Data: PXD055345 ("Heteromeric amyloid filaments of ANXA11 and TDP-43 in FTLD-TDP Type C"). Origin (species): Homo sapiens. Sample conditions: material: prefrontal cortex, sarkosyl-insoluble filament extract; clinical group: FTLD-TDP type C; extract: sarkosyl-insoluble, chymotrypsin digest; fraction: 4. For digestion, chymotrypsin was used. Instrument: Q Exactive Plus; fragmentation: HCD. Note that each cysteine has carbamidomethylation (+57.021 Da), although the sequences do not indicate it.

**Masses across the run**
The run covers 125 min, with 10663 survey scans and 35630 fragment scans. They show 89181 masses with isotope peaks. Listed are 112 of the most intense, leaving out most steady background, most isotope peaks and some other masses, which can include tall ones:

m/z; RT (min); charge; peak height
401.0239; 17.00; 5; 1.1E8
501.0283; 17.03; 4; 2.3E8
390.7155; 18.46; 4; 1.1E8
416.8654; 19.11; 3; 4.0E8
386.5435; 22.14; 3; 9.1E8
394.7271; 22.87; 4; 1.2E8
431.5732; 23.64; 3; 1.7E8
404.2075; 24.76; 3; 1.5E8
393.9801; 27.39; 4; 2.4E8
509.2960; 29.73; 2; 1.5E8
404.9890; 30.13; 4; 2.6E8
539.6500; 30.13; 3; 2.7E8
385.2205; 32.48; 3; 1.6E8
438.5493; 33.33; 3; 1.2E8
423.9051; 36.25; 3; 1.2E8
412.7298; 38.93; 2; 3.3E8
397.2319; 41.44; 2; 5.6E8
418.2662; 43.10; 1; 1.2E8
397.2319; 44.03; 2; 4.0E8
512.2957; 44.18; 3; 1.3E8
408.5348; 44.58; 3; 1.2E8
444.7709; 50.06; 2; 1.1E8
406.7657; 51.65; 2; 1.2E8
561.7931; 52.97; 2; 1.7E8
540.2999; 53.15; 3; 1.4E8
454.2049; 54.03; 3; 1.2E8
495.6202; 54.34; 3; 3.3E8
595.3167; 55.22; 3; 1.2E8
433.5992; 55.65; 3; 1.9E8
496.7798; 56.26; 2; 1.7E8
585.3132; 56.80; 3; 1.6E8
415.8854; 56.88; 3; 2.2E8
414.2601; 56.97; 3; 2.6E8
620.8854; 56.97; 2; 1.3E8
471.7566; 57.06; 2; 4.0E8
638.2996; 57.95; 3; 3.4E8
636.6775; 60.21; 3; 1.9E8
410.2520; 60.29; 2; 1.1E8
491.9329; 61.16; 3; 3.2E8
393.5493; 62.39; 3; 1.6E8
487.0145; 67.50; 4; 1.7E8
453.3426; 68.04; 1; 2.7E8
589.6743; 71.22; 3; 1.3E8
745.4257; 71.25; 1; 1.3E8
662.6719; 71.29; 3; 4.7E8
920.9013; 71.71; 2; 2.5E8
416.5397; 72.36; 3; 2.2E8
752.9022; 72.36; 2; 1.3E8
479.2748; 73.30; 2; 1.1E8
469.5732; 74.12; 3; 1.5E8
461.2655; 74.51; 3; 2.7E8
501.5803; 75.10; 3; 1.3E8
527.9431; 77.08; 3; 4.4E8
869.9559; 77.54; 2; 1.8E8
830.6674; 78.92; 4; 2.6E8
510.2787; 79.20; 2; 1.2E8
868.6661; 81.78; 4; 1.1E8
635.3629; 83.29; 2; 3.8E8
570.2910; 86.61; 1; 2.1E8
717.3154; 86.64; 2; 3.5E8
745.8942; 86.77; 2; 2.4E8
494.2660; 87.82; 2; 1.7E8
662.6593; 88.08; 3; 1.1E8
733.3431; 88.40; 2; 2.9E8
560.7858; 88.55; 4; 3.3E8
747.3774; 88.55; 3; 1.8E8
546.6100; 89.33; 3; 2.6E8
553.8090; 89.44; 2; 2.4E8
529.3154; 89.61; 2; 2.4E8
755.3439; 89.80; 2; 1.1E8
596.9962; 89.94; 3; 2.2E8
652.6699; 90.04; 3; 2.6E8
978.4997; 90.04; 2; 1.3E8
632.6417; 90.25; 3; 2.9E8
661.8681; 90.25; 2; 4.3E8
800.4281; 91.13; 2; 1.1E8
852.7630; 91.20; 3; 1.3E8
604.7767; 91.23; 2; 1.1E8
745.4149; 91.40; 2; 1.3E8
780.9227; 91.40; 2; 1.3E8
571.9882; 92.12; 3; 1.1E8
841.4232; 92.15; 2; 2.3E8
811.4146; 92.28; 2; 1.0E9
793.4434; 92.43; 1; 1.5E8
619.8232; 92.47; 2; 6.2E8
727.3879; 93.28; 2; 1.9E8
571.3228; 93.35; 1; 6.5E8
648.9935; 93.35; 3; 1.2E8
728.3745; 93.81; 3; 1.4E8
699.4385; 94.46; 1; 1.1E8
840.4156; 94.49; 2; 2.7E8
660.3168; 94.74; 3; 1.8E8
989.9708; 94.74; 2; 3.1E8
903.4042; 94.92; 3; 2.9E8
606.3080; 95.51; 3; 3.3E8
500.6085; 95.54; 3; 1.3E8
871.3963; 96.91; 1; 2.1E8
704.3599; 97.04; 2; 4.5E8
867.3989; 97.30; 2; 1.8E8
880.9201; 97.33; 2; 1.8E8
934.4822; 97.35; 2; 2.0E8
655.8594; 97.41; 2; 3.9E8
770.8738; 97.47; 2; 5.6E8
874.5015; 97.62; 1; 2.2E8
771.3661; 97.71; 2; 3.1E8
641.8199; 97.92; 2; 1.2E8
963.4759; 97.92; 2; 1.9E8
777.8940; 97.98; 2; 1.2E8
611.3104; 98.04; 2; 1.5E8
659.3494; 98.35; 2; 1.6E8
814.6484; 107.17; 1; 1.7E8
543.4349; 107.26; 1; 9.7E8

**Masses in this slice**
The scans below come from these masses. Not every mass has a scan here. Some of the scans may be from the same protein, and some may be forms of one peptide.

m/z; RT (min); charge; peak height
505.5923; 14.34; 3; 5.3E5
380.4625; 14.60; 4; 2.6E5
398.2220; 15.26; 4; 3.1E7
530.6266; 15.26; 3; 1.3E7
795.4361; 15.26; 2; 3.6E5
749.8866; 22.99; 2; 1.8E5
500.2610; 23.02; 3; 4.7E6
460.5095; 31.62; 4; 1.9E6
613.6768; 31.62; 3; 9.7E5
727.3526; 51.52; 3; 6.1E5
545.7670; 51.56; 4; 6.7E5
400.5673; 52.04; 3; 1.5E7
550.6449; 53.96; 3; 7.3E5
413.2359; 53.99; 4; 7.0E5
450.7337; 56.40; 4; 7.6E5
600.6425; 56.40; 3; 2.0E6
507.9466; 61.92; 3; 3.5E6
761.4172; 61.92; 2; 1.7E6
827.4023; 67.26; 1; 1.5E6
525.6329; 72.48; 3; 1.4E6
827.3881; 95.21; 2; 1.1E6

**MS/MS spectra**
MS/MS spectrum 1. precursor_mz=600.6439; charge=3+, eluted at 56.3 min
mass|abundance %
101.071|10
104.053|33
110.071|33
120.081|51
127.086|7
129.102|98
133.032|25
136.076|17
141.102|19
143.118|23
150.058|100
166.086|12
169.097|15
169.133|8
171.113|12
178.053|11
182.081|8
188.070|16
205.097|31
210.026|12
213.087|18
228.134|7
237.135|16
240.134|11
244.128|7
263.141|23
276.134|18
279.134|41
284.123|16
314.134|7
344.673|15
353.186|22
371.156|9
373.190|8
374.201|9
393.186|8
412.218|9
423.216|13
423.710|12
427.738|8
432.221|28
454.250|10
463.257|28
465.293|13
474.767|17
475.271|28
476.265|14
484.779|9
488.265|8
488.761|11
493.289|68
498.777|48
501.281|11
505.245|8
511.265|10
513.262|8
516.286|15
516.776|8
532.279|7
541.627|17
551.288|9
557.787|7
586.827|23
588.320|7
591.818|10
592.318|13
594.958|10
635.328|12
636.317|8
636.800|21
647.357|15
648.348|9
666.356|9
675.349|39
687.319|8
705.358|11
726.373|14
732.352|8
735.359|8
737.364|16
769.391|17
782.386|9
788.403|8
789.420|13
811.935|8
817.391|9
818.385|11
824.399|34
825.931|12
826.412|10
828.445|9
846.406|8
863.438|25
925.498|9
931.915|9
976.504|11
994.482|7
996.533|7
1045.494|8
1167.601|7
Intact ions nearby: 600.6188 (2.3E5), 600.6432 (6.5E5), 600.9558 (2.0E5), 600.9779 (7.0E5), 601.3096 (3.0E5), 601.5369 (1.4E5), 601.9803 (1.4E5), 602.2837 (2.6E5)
Leading candidate: KQVHPDTGISSKAMGIM (90%)
Protein: Histone H2B type 1-D (H2BC5, P58876) (or a close relative)
Fragment ions: imm. Q at 101.071, imm. M at 104.053, imm. H at 110.071, b2-18^2 at 120.081, y1 at 150.058, b2-17 at 240.134, y2 at 263.141, int. PDT at 314.134, b6-17^2 at 344.673, b6^2 at 353.186, int. PDTG at 371.156, int. AMGI at 373.190, int. SSKA at 374.201, b8-18^2 at 423.216, b8-17^2 at 423.710, b8^2 at 432.221, a4 at 465.293, b4-18 at 475.271, b4-17 at 476.265, b9^2 at 488.761, b4 at 493.289, b10^2 at 532.279, precursor-17^3 at 594.958, b13-18^2 at 666.356, b6 at 705.358, y7 at 737.364, b15^2 at 769.391, b7-18 at 788.403, y8 at 824.399, b16^2 at 825.931, b8-17 at 846.406, b8 at 863.438, b9 at 976.504

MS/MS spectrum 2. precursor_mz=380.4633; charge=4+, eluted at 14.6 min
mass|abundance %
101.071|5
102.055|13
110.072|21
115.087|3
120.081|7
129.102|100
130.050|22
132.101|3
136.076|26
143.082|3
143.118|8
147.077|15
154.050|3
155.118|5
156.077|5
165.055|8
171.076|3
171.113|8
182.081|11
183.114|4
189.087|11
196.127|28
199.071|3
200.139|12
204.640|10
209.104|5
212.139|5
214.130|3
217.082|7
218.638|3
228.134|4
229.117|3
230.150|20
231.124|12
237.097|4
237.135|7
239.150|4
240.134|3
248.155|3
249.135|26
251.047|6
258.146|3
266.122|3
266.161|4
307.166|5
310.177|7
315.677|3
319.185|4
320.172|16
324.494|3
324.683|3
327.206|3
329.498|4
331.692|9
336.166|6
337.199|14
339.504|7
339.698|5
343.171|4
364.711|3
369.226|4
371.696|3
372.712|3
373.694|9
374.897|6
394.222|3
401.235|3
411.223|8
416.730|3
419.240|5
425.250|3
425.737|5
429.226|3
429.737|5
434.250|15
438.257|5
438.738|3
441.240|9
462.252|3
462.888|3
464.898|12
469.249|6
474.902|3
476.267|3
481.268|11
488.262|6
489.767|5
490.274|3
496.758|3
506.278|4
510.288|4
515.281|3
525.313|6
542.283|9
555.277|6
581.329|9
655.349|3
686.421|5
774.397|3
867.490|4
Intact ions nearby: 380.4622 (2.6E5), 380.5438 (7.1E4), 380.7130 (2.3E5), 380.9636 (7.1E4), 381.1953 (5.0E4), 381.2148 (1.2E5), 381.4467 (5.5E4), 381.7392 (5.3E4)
Leading candidate: KHAVSEGTKAVTKY (99%)
Protein: Histone H2B type 1-D (H2BC5, P58876) (or a close relative)
Fragment ions: imm. E at 102.055, imm. H at 110.072, imm. Y at 136.076, y2-17^2 at 147.077, y1 at 182.081, b4^2 at 218.638, int. AVS-18 at 240.134, b2-17 at 249.135, int. AVS at 258.146, b2 at 266.161, y2 at 310.177, b3-18 at 319.185, b3-17 at 320.172, b3 at 337.199, y3 at 411.223, b4-17 at 419.240, y8-18^2 at 425.250, y8-17^2 at 425.737, y8^2 at 434.250, y9-18^2 at 489.767, b10-17^2 at 496.758, b5-17 at 506.278, y4 at 510.288, y10^2 at 542.283, y5 at 581.329, y8 at 867.490

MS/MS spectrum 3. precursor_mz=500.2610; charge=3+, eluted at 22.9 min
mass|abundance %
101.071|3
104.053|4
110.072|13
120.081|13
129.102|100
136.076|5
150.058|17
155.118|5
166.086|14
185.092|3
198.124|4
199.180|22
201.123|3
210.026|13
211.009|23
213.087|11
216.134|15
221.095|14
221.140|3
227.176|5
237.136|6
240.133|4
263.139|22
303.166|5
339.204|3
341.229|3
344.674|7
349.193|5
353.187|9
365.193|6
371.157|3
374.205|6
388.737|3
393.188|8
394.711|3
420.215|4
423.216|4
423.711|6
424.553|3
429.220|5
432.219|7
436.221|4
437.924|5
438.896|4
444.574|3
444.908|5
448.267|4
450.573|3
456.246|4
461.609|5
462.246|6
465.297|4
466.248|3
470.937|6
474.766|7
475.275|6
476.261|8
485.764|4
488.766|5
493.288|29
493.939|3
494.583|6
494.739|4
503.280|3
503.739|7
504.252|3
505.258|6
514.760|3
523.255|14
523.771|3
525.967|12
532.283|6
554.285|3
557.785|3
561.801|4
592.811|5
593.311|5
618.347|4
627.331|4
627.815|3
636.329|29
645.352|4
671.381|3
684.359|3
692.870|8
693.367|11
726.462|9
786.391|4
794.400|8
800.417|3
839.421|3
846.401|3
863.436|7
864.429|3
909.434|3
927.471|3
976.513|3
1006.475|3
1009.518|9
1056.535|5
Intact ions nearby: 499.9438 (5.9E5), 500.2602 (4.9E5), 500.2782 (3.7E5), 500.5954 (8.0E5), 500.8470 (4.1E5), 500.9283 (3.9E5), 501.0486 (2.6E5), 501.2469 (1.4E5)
Relative to scan 1, this peptide measures about 301.15 Da lighter. Shared peaks include scan 1's b4, b6^2, b8, b8^2, b9, b9^2, b10^2 and y1. Shifted by that mass: that scan's y7 to 436.221 (y4 here), y8 to 523.255 (y5 here).
Leading candidate: KQVHPDTGISSKAM (99%)
Protein: Histone H2B type 1-D (H2BC5, P58876) (or a close relative)
Fragment ions: imm. Q at 101.071, imm. M at 104.053, imm. H at 110.072, b2-18^2 at 120.081, y1 at 150.058, y2 at 221.095, b2-17 at 240.133, int. SSK at 303.166, b3-17 at 339.204, b6-17^2 at 344.674, y3 at 349.193, b6^2 at 353.187, int. QVH at 365.193, int. PDTG at 371.157, int. SSKA at 374.205, b7-18^2 at 394.711, b8-18^2 at 423.216, b8-17^2 at 423.711, b8^2 at 432.219, y4 at 436.221, int. QVHP at 462.246, b4-18 at 475.275, b4-17 at 476.261, b9^2 at 488.766, b4 at 493.288, precursor-17^3 at 494.583, y10-18^2 at 494.739, y10^2 at 503.739, y5 at 523.255, b10-17^2 at 523.771, b10^2 at 532.283, y6 at 636.329, y7 at 693.367, y8 at 794.400, b8-17 at 846.401, b8 at 863.436, y9 at 909.434, b9 at 976.513, y10 at 1006.475

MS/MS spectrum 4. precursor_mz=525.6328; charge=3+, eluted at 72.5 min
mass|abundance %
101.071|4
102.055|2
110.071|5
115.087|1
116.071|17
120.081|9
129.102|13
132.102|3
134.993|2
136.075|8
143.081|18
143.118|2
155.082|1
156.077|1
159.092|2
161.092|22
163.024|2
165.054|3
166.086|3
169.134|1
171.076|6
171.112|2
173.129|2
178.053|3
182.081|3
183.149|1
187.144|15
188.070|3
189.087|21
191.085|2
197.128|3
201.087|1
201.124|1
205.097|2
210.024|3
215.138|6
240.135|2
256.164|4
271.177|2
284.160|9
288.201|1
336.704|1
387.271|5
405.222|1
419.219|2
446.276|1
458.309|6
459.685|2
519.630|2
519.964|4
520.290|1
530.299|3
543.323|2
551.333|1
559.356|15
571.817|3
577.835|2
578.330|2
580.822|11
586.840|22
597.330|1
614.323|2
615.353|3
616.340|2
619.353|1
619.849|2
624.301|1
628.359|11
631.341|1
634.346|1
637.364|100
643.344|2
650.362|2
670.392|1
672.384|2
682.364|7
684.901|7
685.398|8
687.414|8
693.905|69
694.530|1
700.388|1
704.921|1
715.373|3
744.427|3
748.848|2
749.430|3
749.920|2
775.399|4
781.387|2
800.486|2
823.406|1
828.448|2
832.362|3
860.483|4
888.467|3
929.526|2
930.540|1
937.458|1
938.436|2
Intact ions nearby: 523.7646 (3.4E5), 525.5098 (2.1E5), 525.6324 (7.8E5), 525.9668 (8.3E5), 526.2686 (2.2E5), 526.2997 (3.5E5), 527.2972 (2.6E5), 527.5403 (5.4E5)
Leading candidate: STITSREIQTAVRL (99%)
Protein: Histone H2B type 1-D (H2BC5, P58876) (or a close relative)
Fragment ions: imm. Q at 101.071, imm. E at 102.055, y1 at 132.102, int. AV-28 at 143.118, a2 at 161.092, b2-18 at 171.076, int. AV at 171.112, int. TI-28 at 187.144, b2 at 189.087, int. TI-18 at 197.128, int. TI at 215.138, y2-17 at 271.177, b3-18 at 284.160, y2 at 288.201, y3 at 387.271, y4 at 458.309, precursor-18^3 at 519.630, precursor-17^3 at 519.964, y9^2 at 543.323, y5 at 559.356, y10-18^2 at 577.835, y10-17^2 at 578.330, y10^2 at 586.840, y11-18^2 at 628.359, y11^2 at 637.364, y6-17 at 670.392, y12-18^2 at 684.901, y12-17^2 at 685.398, y6 at 687.414, y12^2 at 693.905, y13^2 at 744.427, b7 at 775.399, y7 at 800.486, a8 at 860.483, b8 at 888.467

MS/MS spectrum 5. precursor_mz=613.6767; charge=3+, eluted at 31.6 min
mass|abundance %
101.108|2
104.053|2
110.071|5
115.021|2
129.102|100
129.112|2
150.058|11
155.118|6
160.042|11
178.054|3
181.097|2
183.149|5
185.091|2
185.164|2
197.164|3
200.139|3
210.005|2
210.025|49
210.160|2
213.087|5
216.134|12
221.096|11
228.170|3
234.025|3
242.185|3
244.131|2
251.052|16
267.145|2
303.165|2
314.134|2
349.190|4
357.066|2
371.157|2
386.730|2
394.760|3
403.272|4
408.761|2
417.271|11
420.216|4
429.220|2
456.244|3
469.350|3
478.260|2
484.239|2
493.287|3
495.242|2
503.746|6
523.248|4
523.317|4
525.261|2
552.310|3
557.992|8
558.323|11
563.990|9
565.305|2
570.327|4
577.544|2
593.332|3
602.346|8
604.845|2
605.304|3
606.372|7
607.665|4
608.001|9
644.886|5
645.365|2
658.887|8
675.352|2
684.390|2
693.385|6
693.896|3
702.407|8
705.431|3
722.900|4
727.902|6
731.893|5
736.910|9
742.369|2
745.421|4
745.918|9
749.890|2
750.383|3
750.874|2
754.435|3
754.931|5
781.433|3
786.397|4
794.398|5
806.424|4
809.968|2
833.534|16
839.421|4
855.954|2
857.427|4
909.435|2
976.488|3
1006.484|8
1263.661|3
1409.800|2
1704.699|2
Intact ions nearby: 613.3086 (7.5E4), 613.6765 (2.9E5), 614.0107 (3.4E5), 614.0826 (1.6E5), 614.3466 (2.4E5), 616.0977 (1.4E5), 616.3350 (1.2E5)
Relative to scan 3, this peptide measures about 340.25 Da heavier. The peaks in common include that scan's y1, y2, y3, y5, y8, y9, y10 and y10^2. Moved by the same mass, divided by the ion's charge: scan 3's b4 to 833.534 (b7 here), b6^2 to 523.317 (b9^2 here), b8^2 to 602.346 (b11^2 here), b9^2 to 658.887 (b12^2 here), b10^2 to 702.407 (b13^2 here).
Leading candidate: KVLKQVHPDTGISSKAM (99%)
Protein: Histone H2B type 1-D (H2BC5, P58876) (or a close relative)
Fragment ions: a1 at 101.108, imm. M at 104.053, imm. H at 110.071, y1 at 150.058, b2-18 at 210.160, y2 at 221.096, b2 at 228.170, int. SSK at 303.165, int. PDT at 314.134, y3 at 349.190, int. PDTG at 371.157, b7-17^2 at 408.761, b7^2 at 417.271, b4 at 469.350, int. PDTGI at 484.239, int. KQVH at 493.287, y10^2 at 503.746, y5 at 523.248, b9^2 at 523.317, b11-18^2 at 593.332, b11^2 at 602.346, precursor-18^3 at 607.665, precursor-17^3 at 608.001, b12^2 at 658.887, y7-18 at 675.352, b13-17^2 at 693.896, b13^2 at 702.407, b14-18^2 at 736.910, b14^2 at 745.918, y14^2 at 749.890, y8 at 794.398, y15^2 at 806.424, b15^2 at 809.968, b7 at 833.534, y16^2 at 855.954, y9 at 909.435, y10 at 1006.484

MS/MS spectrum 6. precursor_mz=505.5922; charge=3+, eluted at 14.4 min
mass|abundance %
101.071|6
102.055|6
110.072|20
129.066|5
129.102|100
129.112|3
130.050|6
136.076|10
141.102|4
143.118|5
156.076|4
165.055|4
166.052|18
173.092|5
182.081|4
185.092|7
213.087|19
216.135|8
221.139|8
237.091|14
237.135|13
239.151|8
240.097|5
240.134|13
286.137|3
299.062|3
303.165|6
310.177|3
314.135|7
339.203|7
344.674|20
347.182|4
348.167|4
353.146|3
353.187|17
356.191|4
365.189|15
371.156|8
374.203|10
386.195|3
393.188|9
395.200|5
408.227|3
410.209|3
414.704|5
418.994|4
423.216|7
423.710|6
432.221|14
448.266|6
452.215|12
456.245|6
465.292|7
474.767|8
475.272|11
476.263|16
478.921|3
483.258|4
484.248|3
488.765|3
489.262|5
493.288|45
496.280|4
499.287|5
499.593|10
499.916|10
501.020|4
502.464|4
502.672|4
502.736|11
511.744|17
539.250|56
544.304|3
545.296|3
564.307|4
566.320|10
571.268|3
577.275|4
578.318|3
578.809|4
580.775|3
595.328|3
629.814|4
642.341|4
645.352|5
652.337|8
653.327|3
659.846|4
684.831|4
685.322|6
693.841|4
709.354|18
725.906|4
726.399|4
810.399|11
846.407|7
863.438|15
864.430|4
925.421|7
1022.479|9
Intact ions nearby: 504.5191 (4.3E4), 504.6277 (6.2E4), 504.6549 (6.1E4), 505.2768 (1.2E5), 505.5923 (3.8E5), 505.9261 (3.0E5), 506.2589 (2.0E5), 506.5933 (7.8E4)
Relative to scan 3, the neutral mass is about 15.99 Da heavier. Recurring here: that scan's b4, b6^2, b8, b8^2 and b9^2. Shifted by that mass: scan 3's y1 to 166.052, y2 to 237.091, y3 to 365.189, y4 to 452.215, y5 to 539.250.
Leading candidate: KQVHPDTGISSKAM[+15.9949] (99%)
Protein: Histone H2B type 1-D (H2BC5, P58876) (or a close relative)
Fragment ions: imm. Q at 101.071, y1-64 at 102.055, imm. H at 110.072, y1 at 166.052, y2-64 at 173.092, int. PD-28 at 185.092, int. PD at 213.087, int. SK at 216.135, y2 at 237.091, int. VH at 237.135, b2-18 at 239.151, b2-17 at 240.134, int. SSK at 303.165, int. PDT at 314.135, b3-17 at 339.203, b6-17^2 at 344.674, b6^2 at 353.187, y3 at 365.189, int. PDTG at 371.156, int. SSKA at 374.203, b7-17^2 at 395.200, b8-18^2 at 423.216, b8-17^2 at 423.710, b8^2 at 432.221, y4 at 452.215, a4 at 465.292, b4-18 at 475.272, b4-17 at 476.263, b9^2 at 488.765, b4 at 493.288, precursor-18^3 at 499.593, precursor-17^3 at 499.916, y10-18^2 at 502.736, y10^2 at 511.744, y5 at 539.250, y11-18^2 at 571.268, y12^2 at 629.814, y7-64 at 645.352, y6 at 652.337, y13-18^2 at 684.831, y13-17^2 at 685.322, y13^2 at 693.841, y7 at 709.354, y8 at 810.399, b8-17 at 846.407, b8 at 863.438, y9 at 925.421, y10 at 1022.479

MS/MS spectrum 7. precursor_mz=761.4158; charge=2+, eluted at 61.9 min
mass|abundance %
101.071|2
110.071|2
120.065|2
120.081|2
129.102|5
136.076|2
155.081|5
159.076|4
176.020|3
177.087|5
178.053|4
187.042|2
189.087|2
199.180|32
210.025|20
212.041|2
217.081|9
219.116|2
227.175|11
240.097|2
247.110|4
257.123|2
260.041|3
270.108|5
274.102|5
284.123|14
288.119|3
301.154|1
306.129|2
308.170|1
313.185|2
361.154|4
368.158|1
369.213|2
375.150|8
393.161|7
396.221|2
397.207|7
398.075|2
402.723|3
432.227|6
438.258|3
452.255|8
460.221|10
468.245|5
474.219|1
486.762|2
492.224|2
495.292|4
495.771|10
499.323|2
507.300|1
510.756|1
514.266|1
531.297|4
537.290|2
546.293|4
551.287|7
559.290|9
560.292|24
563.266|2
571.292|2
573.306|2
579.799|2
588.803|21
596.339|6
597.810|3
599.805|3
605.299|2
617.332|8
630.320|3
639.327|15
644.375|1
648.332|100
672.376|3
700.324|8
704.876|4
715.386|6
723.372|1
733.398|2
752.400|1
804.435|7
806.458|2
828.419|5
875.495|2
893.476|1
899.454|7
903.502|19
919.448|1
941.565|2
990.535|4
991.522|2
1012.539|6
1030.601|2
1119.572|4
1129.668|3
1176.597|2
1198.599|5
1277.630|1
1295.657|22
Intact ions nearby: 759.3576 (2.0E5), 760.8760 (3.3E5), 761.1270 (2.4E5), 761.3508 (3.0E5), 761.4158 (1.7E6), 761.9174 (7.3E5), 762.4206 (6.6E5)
Leading candidate: LLPGELAKHAVSEGT (99%)
Protein: Histone H2B type 1-D (H2BC5, P58876) (or a close relative)
Fragment ions: imm. H at 110.071, y1 at 120.065, int. PG at 155.081, y2-18 at 159.076, y2 at 177.087, int. SE-28 at 189.087, a2 at 199.180, int. SE at 217.081, b2 at 227.175, int. SEG at 274.102, int. PGE at 284.123, y3-18 at 288.119, y3 at 306.129, int. HAV at 308.170, y4-18 at 375.150, y4 at 393.161, int. LPGE at 397.207, int. PGELA at 468.245, y5-18 at 474.219, y5 at 492.224, y6 at 563.266, y11^2 at 571.292, int. PGELAK at 596.339, y12^2 at 599.805, y13-18^2 at 639.327, y13^2 at 648.332, y7 at 700.324, y14^2 at 704.876, y8 at 828.419, y9 at 899.454, y10 at 1012.539, b10 at 1030.601, b11 at 1129.668, y12 at 1198.599, y13 at 1295.657

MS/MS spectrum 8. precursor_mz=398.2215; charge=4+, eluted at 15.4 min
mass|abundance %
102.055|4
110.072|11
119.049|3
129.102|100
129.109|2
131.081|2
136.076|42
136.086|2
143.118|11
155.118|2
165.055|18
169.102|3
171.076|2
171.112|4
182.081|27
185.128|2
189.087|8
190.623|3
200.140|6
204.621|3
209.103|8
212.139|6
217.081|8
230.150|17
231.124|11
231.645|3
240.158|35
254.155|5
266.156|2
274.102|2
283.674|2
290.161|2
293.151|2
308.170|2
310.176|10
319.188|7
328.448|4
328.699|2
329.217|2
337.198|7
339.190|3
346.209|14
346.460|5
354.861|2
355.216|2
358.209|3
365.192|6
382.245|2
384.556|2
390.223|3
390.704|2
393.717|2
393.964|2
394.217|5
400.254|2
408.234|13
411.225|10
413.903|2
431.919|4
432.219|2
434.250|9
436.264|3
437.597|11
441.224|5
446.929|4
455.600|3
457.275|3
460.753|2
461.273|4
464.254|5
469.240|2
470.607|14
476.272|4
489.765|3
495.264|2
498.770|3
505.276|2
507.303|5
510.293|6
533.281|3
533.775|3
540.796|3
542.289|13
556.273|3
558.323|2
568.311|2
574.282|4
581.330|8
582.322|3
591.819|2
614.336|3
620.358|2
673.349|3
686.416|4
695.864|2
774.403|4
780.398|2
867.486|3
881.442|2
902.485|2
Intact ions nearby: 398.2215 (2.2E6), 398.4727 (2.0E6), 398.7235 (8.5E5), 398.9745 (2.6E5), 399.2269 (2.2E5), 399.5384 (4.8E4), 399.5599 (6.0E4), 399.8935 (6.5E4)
Against scan 2, this peptide measures about 71.03 Da heavier. The peaks in common include scan 2's y1, y2, y3, y4, y5, y8, y8^2 and y10^2. Moved by the same mass, divided by the ion's charge: scan 2's b2 to 337.198 (b3 here), b3 to 408.234 (b4 here), b4^2 to 254.155 (b5^2 here).
Leading candidate: AKHAVSEGTKAVTKY (99%)
Protein: Histone H2B type 1-D (H2BC5, P58876) (or a close relative)
Fragment ions: imm. E at 102.055, imm. H at 110.072, imm. Y at 136.076, b3^2 at 169.102, y1 at 182.081, b2 at 200.140, b4^2 at 204.621, b5^2 at 254.155, int. SEG at 274.102, y2-17 at 293.151, int. HAV at 308.170, y2 at 310.176, b3-18 at 319.188, int. VTK at 329.217, b3 at 337.198, y6-18^2 at 346.209, y6^2 at 355.216, int. GTKA at 358.209, b4-18 at 390.223, b8^2 at 390.704, precursor-18^4 at 393.717, precursor-17^4 at 393.964, int. TKAV at 400.254, b4 at 408.234, y3 at 411.225, b9-18^2 at 432.219, y8^2 at 434.250, int. KHAV at 436.264, b9^2 at 441.224, y13^3 at 464.254, y9-18^2 at 489.765, y9^2 at 498.770, b10^2 at 505.276, b5 at 507.303, y4 at 510.293, y10-18^2 at 533.281, y10-17^2 at 533.775, b11^2 at 540.796, y10^2 at 542.289, y5 at 581.330, y11^2 at 591.819, y13^2 at 695.864, b8 at 780.398, y8 at 867.486, b9 at 881.442

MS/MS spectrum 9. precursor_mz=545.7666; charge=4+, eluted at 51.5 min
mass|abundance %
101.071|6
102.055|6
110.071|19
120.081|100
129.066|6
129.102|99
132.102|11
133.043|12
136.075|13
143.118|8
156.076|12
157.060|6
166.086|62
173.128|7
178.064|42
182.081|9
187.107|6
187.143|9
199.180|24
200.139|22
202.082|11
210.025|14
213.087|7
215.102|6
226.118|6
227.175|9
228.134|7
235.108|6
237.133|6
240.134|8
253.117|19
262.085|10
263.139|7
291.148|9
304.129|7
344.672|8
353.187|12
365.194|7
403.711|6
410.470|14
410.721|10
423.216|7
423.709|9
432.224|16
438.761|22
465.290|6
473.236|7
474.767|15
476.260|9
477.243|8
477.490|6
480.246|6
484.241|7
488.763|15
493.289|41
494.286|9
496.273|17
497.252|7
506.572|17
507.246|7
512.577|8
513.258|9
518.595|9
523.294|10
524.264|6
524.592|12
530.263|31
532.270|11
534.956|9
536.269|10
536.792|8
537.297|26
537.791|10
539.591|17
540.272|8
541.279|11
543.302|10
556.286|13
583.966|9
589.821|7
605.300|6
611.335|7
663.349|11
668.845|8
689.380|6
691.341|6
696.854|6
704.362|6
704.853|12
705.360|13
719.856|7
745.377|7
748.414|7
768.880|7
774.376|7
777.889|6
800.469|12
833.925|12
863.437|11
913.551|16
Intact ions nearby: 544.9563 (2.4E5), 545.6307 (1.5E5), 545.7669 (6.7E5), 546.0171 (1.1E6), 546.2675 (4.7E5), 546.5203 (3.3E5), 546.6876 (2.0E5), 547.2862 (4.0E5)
Against scan 6, the neutral mass is about 665.28 Da heavier. The peaks in common include that scan's b4, b6^2, b8, b8^2 and b9^2.
Leading candidate: KQVHPDTGISSKAM[+15.9949]GIM[+15.9949]NSF (99%)
Protein: Histone H2B type 1-D (H2BC5, P58876) (or a close relative)
Fragment ions: imm. Q at 101.071, imm. H at 110.071, b2-18^2 at 120.081, y1 at 166.086, y2-18 at 235.108, b2-17 at 240.134, y2 at 253.117, b6-17^2 at 344.672, b6^2 at 353.187, int. QVH at 365.194, b7^2 at 403.711, b8-18^2 at 423.216, b8-17^2 at 423.709, b8^2 at 432.224, a4 at 465.290, b4-17 at 476.260, b9-17^2 at 480.246, int. PDTGI at 484.241, b9^2 at 488.763, b4 at 493.289, b15^3 at 518.595, b16^3 at 556.286, b17^3 at 605.300, b6 at 705.360, b15-17^2 at 768.880, b16^2 at 833.925, b8 at 863.437

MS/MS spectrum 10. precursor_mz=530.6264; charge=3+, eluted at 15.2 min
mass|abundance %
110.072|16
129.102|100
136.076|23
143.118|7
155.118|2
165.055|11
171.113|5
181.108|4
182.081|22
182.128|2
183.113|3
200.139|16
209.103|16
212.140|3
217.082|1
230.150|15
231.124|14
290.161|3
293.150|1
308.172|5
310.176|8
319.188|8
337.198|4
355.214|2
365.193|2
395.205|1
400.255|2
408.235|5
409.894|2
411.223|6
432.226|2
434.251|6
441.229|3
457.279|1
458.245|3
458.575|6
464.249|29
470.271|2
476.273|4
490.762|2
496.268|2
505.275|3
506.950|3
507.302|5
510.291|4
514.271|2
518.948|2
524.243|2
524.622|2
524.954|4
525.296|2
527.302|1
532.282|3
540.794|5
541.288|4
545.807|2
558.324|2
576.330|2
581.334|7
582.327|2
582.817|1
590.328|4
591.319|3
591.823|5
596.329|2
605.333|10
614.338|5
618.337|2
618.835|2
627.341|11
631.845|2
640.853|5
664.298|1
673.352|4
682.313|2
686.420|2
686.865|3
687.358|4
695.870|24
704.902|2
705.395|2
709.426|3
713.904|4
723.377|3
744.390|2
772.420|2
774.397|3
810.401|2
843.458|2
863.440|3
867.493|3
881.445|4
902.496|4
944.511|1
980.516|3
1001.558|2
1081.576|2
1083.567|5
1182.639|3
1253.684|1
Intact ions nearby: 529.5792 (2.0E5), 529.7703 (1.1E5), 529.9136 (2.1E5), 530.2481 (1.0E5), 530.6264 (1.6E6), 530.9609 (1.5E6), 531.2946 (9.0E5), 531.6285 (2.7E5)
Same neutral mass as scan 8, at another charge and at about the same time. Recurring here: scan 8's y4, y5, y6^2, y8, y8^2, y11^2, y13^2 and y13^3.
Leading candidate: AKHAVSEGTKAVTKY (99%)
Protein: Histone H2B type 1-D (H2BC5, P58876) (or a close relative)
Fragment ions: imm. H at 110.072, imm. Y at 136.076, int. AV-28 at 143.118, int. AV at 171.113, int. HA-28 at 181.108, y1 at 182.081, b2-18 at 182.128, b2-17 at 183.113, b2 at 200.139, int. HA at 209.103, int. TK-18 at 212.140, int. SE at 217.082, int. TK at 230.150, y2-17 at 293.150, int. HAV at 308.172, y2 at 310.176, b3-18 at 319.188, b3 at 337.198, y6^2 at 355.214, int. HAVS at 395.205, int. TKAV at 400.255, b4 at 408.235, y3 at 411.223, b9-18^2 at 432.226, y8^2 at 434.251, b9^2 at 441.229, y13^3 at 464.249, b10-18^2 at 496.268, b10^2 at 505.275, y14^3 at 506.950, b5 at 507.302, y4 at 510.291, precursor-18^3 at 524.622, precursor-17^3 at 524.954, b11-17^2 at 532.282, b11^2 at 540.794, b6-18 at 576.330, y5 at 581.334, y11-18^2 at 582.817, b12^2 at 590.328, y11^2 at 591.823, y12-18^2 at 618.337, y12-18^2 isotope at 618.835, y12^2 at 627.341, b13-18^2 at 631.845, b13^2 at 640.853, y13-18^2 at 686.865, y13-17^2 at 687.358, y13^2 at 695.870, b14^2 at 704.902, y6 at 709.426, b7 at 723.377, b9-18 at 863.440, y8 at 867.493, b9 at 881.445, y10 at 1083.567, y11 at 1182.639, y12 at 1253.684

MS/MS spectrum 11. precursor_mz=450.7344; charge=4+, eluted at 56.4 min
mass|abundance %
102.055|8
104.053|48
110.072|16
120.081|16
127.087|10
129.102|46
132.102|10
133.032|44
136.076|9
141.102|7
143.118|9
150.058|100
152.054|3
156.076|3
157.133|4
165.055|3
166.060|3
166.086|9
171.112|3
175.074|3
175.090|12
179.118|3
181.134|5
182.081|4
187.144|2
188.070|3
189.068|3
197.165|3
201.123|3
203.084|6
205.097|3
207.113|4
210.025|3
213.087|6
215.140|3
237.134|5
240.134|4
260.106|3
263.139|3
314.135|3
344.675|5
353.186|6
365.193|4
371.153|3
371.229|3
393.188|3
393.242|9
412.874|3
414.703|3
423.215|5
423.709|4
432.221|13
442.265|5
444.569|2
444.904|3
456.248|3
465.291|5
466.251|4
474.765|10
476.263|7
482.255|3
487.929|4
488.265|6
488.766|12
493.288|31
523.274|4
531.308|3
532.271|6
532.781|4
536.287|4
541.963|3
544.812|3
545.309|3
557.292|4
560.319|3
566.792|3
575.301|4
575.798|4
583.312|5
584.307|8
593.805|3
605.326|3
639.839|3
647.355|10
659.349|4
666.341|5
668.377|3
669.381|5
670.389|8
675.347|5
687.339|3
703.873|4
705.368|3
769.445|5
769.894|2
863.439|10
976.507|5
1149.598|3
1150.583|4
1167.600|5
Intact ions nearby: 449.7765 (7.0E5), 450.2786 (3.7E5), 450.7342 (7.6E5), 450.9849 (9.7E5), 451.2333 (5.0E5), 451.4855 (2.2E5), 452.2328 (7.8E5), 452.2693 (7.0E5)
The same neutral mass as scan 1, in a different charge state and at about the same time. Shared peaks include that scan's b6^2, b8, b8^2, b9, b9^2, b10^2, y1 and y2.
Leading candidate: KQVHPDTGISSKAMGIM (99%)
Protein: Histone H2B type 1-D (H2BC5, P58876) (or a close relative)
Fragment ions: imm. M at 104.053, imm. H at 110.072, b2-18^2 at 120.081, int. GI-28 at 143.118, y1 at 150.058, int. GI at 171.112, int. AM-28 at 175.090, int. MG at 189.068, int. IS at 201.123, int. AM at 203.084, int. PD at 213.087, int. VH at 237.134, b2-17 at 240.134, int. AMG at 260.106, y2 at 263.139, int. PDT at 314.135, b6-17^2 at 344.675, b6^2 at 353.186, int. QVH at 365.193, int. PDTG at 371.153, b8-18^2 at 423.215, b8-17^2 at 423.709, b8^2 at 432.221, a4 at 465.291, b4-17 at 476.263, b9^2 at 488.766, b4 at 493.288, b10-18^2 at 523.274, b10^2 at 532.271, b11-18^2 at 566.792, b11^2 at 575.798, b12^2 at 639.839, b6 at 705.368, b8 at 863.439, b9 at 976.507, b11 at 1150.583

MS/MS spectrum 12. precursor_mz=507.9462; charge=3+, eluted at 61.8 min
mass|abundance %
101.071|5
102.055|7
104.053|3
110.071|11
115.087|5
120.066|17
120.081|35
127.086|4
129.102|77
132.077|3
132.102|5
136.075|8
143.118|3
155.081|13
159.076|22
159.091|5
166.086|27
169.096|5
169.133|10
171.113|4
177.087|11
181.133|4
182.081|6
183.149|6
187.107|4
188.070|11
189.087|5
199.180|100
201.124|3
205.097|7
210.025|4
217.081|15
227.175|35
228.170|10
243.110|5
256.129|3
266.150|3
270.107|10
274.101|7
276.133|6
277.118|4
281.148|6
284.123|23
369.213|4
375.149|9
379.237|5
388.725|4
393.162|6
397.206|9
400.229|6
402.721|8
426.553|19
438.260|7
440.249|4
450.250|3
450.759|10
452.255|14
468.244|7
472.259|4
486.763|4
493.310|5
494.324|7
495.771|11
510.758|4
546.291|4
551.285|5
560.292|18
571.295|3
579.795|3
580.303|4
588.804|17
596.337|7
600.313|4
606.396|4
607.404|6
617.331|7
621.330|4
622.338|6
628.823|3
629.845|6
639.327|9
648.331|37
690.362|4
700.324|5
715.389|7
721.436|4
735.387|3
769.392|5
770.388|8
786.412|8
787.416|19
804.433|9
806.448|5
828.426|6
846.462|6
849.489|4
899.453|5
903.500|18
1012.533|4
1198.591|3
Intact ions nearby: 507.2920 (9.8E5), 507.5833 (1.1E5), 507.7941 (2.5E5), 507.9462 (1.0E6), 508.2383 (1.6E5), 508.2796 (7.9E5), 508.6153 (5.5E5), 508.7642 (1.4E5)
The same neutral mass as scan 7, at another charge and at about the same time. The peaks in common include that scan's y4, y7, y8, y9, y10, y11^2, y12 and y13^2.
Leading candidate: LLPGELAKHAVSEGT (99%)
Protein: Histone H2B type 1-D (H2BC5, P58876) (or a close relative)
Fragment ions: y1-18 at 102.055, imm. H at 110.071, y1 at 120.066, y2-18 at 159.076, y2 at 177.087, a2 at 199.180, b2 at 227.175, int. SEG at 274.101, int. PGE at 284.123, y4-18 at 375.149, y4 at 393.162, int. LPGE at 397.206, int. PGELA at 468.244, y11^2 at 571.295, int. PGELAK at 596.337, y13-18^2 at 639.327, y13^2 at 648.331, y7 at 700.324, y8 at 828.426, y9 at 899.453, y10 at 1012.533, y12 at 1198.591

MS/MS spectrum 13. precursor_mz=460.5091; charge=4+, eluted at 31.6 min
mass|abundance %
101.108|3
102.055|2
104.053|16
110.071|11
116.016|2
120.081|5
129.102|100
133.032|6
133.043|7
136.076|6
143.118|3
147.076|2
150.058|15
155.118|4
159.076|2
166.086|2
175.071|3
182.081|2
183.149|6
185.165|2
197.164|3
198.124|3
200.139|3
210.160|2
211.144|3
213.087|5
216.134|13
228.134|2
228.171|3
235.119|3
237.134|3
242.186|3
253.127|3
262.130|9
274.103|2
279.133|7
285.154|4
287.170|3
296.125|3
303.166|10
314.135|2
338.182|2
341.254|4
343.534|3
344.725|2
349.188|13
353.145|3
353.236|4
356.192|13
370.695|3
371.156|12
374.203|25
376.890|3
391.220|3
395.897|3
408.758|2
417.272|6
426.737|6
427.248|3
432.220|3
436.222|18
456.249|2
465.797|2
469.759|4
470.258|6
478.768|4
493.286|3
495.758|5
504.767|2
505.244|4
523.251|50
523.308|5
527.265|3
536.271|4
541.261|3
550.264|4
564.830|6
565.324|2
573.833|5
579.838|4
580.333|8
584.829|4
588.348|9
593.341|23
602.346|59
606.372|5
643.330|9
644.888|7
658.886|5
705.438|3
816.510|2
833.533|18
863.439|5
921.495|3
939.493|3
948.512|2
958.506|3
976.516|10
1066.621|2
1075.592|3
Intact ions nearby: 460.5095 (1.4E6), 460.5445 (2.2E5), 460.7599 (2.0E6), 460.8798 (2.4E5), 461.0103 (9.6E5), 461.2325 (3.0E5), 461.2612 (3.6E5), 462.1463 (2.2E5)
The same neutral mass as scan 5, in a different charge state and at about the same time. Recurring here: scan 5's b7, b7^2, b9^2, b11^2, b12^2, y1, y3 and y5.
Leading candidate: KVLKQVHPDTGISSKAM (99%)
Protein: Histone H2B type 1-D (H2BC5, P58876) (or a close relative)
Fragment ions: a1 at 101.108, imm. M at 104.053, imm. H at 110.071, int. SS-28 at 147.076, y1 at 150.058, int. TG at 159.076, int. SS at 175.071, int. SK-18 at 198.124, int. KA at 200.139, b2-18 at 210.160, b2-17 at 211.144, int. PD at 213.087, int. SK at 216.134, int. QV at 228.134, b2 at 228.171, int. HP at 235.119, int. VH at 237.134, int. LK at 242.186, y5-18^2 at 253.127, y5^2 at 262.130, int. DTG at 274.103, int. SSK-18 at 285.154, int. SKA at 287.170, int. PDT-18 at 296.125, int. SSK at 303.166, int. PDT at 314.135, y7-18^2 at 338.182, b3 at 341.254, y3 at 349.188, int. PDTG at 371.156, int. SSKA at 374.203, b7-17^2 at 408.758, b7^2 at 417.272, y4 at 436.222, precursor-17^4 at 456.249, b8^2 at 465.797, int. KQVH at 493.286, y5-18 at 505.244, y5 at 523.251, b9^2 at 523.308, b10-18^2 at 564.830, b10-17^2 at 565.324, b10^2 at 573.833, b11-18^2 at 593.341, b11^2 at 602.346, b12^2 at 658.886, b7-17 at 816.510, b7 at 833.533

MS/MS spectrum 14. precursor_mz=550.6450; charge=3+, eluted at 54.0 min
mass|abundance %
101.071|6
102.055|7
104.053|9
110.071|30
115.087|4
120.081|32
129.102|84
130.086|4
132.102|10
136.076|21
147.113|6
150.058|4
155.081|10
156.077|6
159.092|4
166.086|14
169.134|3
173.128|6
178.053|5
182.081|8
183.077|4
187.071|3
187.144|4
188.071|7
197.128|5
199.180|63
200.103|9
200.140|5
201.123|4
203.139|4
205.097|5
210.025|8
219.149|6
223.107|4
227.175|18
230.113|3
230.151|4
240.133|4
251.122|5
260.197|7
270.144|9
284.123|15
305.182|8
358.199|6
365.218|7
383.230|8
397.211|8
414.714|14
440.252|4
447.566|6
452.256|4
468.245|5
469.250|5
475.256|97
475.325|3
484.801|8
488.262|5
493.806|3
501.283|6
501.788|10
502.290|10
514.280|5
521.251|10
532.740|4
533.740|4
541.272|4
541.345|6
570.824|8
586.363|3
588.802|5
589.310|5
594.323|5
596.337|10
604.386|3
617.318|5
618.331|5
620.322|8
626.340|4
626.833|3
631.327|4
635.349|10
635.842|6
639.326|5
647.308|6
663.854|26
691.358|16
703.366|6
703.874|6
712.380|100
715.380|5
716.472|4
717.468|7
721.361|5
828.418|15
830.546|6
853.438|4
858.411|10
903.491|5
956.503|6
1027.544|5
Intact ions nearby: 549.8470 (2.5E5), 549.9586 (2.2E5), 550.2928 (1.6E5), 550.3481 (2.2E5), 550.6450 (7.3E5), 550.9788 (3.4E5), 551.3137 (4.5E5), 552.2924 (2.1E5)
Against scan 7, the neutral mass is about 128.10 Da heavier. Recurring here: that scan's b2. Moved by the same mass: that scan's y2 to 305.182 (y3 here), y4 to 521.251 (y5 here), y5 to 620.322 (y6 here), y6 to 691.358 (y7 here), y7 to 828.418 (y8 here).
Leading candidate: LLPGELAKHAVSEGTK (99%)
Protein: Histone H2B type 1-D (H2BC5, P58876) (or a close relative)
Fragment ions: imm. E at 102.055, imm. H at 110.071, y1-18 at 129.102, y1-17 at 130.086, y1 at 147.113, a2 at 199.180, b2 at 227.175, y2-18 at 230.151, int. PGE at 284.123, y3 at 305.182, y8^2 at 414.714, int. PGELA at 468.245, y14^3 at 475.256, y10^2 at 514.280, y5 at 521.251, y11^2 at 570.824, int. PGELAK at 596.337, y6 at 620.322, y12-18^2 at 626.340, y12-17^2 at 626.833, y12^2 at 635.349, y13^2 at 663.854, y7 at 691.358, y14-18^2 at 703.366, y14-17^2 at 703.874, y14^2 at 712.380, y8 at 828.418, y9 at 956.503, y10 at 1027.544

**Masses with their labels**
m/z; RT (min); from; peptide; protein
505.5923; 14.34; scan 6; KQVHPDTGISSKAM[+15.9949]; H2BC5 (or a close relative)
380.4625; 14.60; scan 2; KHAVSEGTKAVTKY; H2BC5 (or a close relative)
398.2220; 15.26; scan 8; AKHAVSEGTKAVTKY; H2BC5 (or a close relative)
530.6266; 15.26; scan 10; AKHAVSEGTKAVTKY; H2BC5 (or a close relative)
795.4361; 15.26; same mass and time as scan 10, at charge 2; AKHAVSEGTKAVTKY; H2BC5 (or a close relative)
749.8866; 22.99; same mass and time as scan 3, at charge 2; KQVHPDTGISSKAM; H2BC5 (or a close relative)
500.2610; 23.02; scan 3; KQVHPDTGISSKAM; H2BC5 (or a close relative)
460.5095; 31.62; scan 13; KVLKQVHPDTGISSKAM; H2BC5 (or a close relative)
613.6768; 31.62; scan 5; KVLKQVHPDTGISSKAM; H2BC5 (or a close relative)
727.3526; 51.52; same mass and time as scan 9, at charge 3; KQVHPDTGISSKAM[+15.9949]GIM[+15.9949]NSF; H2BC5 (or a close relative)
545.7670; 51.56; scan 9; KQVHPDTGISSKAM[+15.9949]GIM[+15.9949]NSF; H2BC5 (or a close relative)
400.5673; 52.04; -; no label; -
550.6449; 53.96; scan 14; LLPGELAKHAVSEGTK; H2BC5 (or a close relative)
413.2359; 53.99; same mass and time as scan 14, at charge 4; LLPGELAKHAVSEGTK; H2BC5 (or a close relative)
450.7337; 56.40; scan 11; KQVHPDTGISSKAMGIM; H2BC5 (or a close relative)
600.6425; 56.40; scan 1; KQVHPDTGISSKAMGIM; H2BC5 (or a close relative)
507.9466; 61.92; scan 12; LLPGELAKHAVSEGT; H2BC5 (or a close relative)
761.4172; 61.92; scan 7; LLPGELAKHAVSEGT; H2BC5 (or a close relative)
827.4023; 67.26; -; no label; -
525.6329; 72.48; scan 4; STITSREIQTAVRL; H2BC5 (or a close relative)
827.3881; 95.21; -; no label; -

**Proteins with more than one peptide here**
- Scans 1, 2, 3, 4, 5, 6, 7, 8, 9, 10, 11, 12, 13 and 14: 9 peptides of Histone H2B type 1-D (H2BC5, P58876). These scans cover residues 44-66 and 88-122 of its 126 residues. Each could also come from a close relative.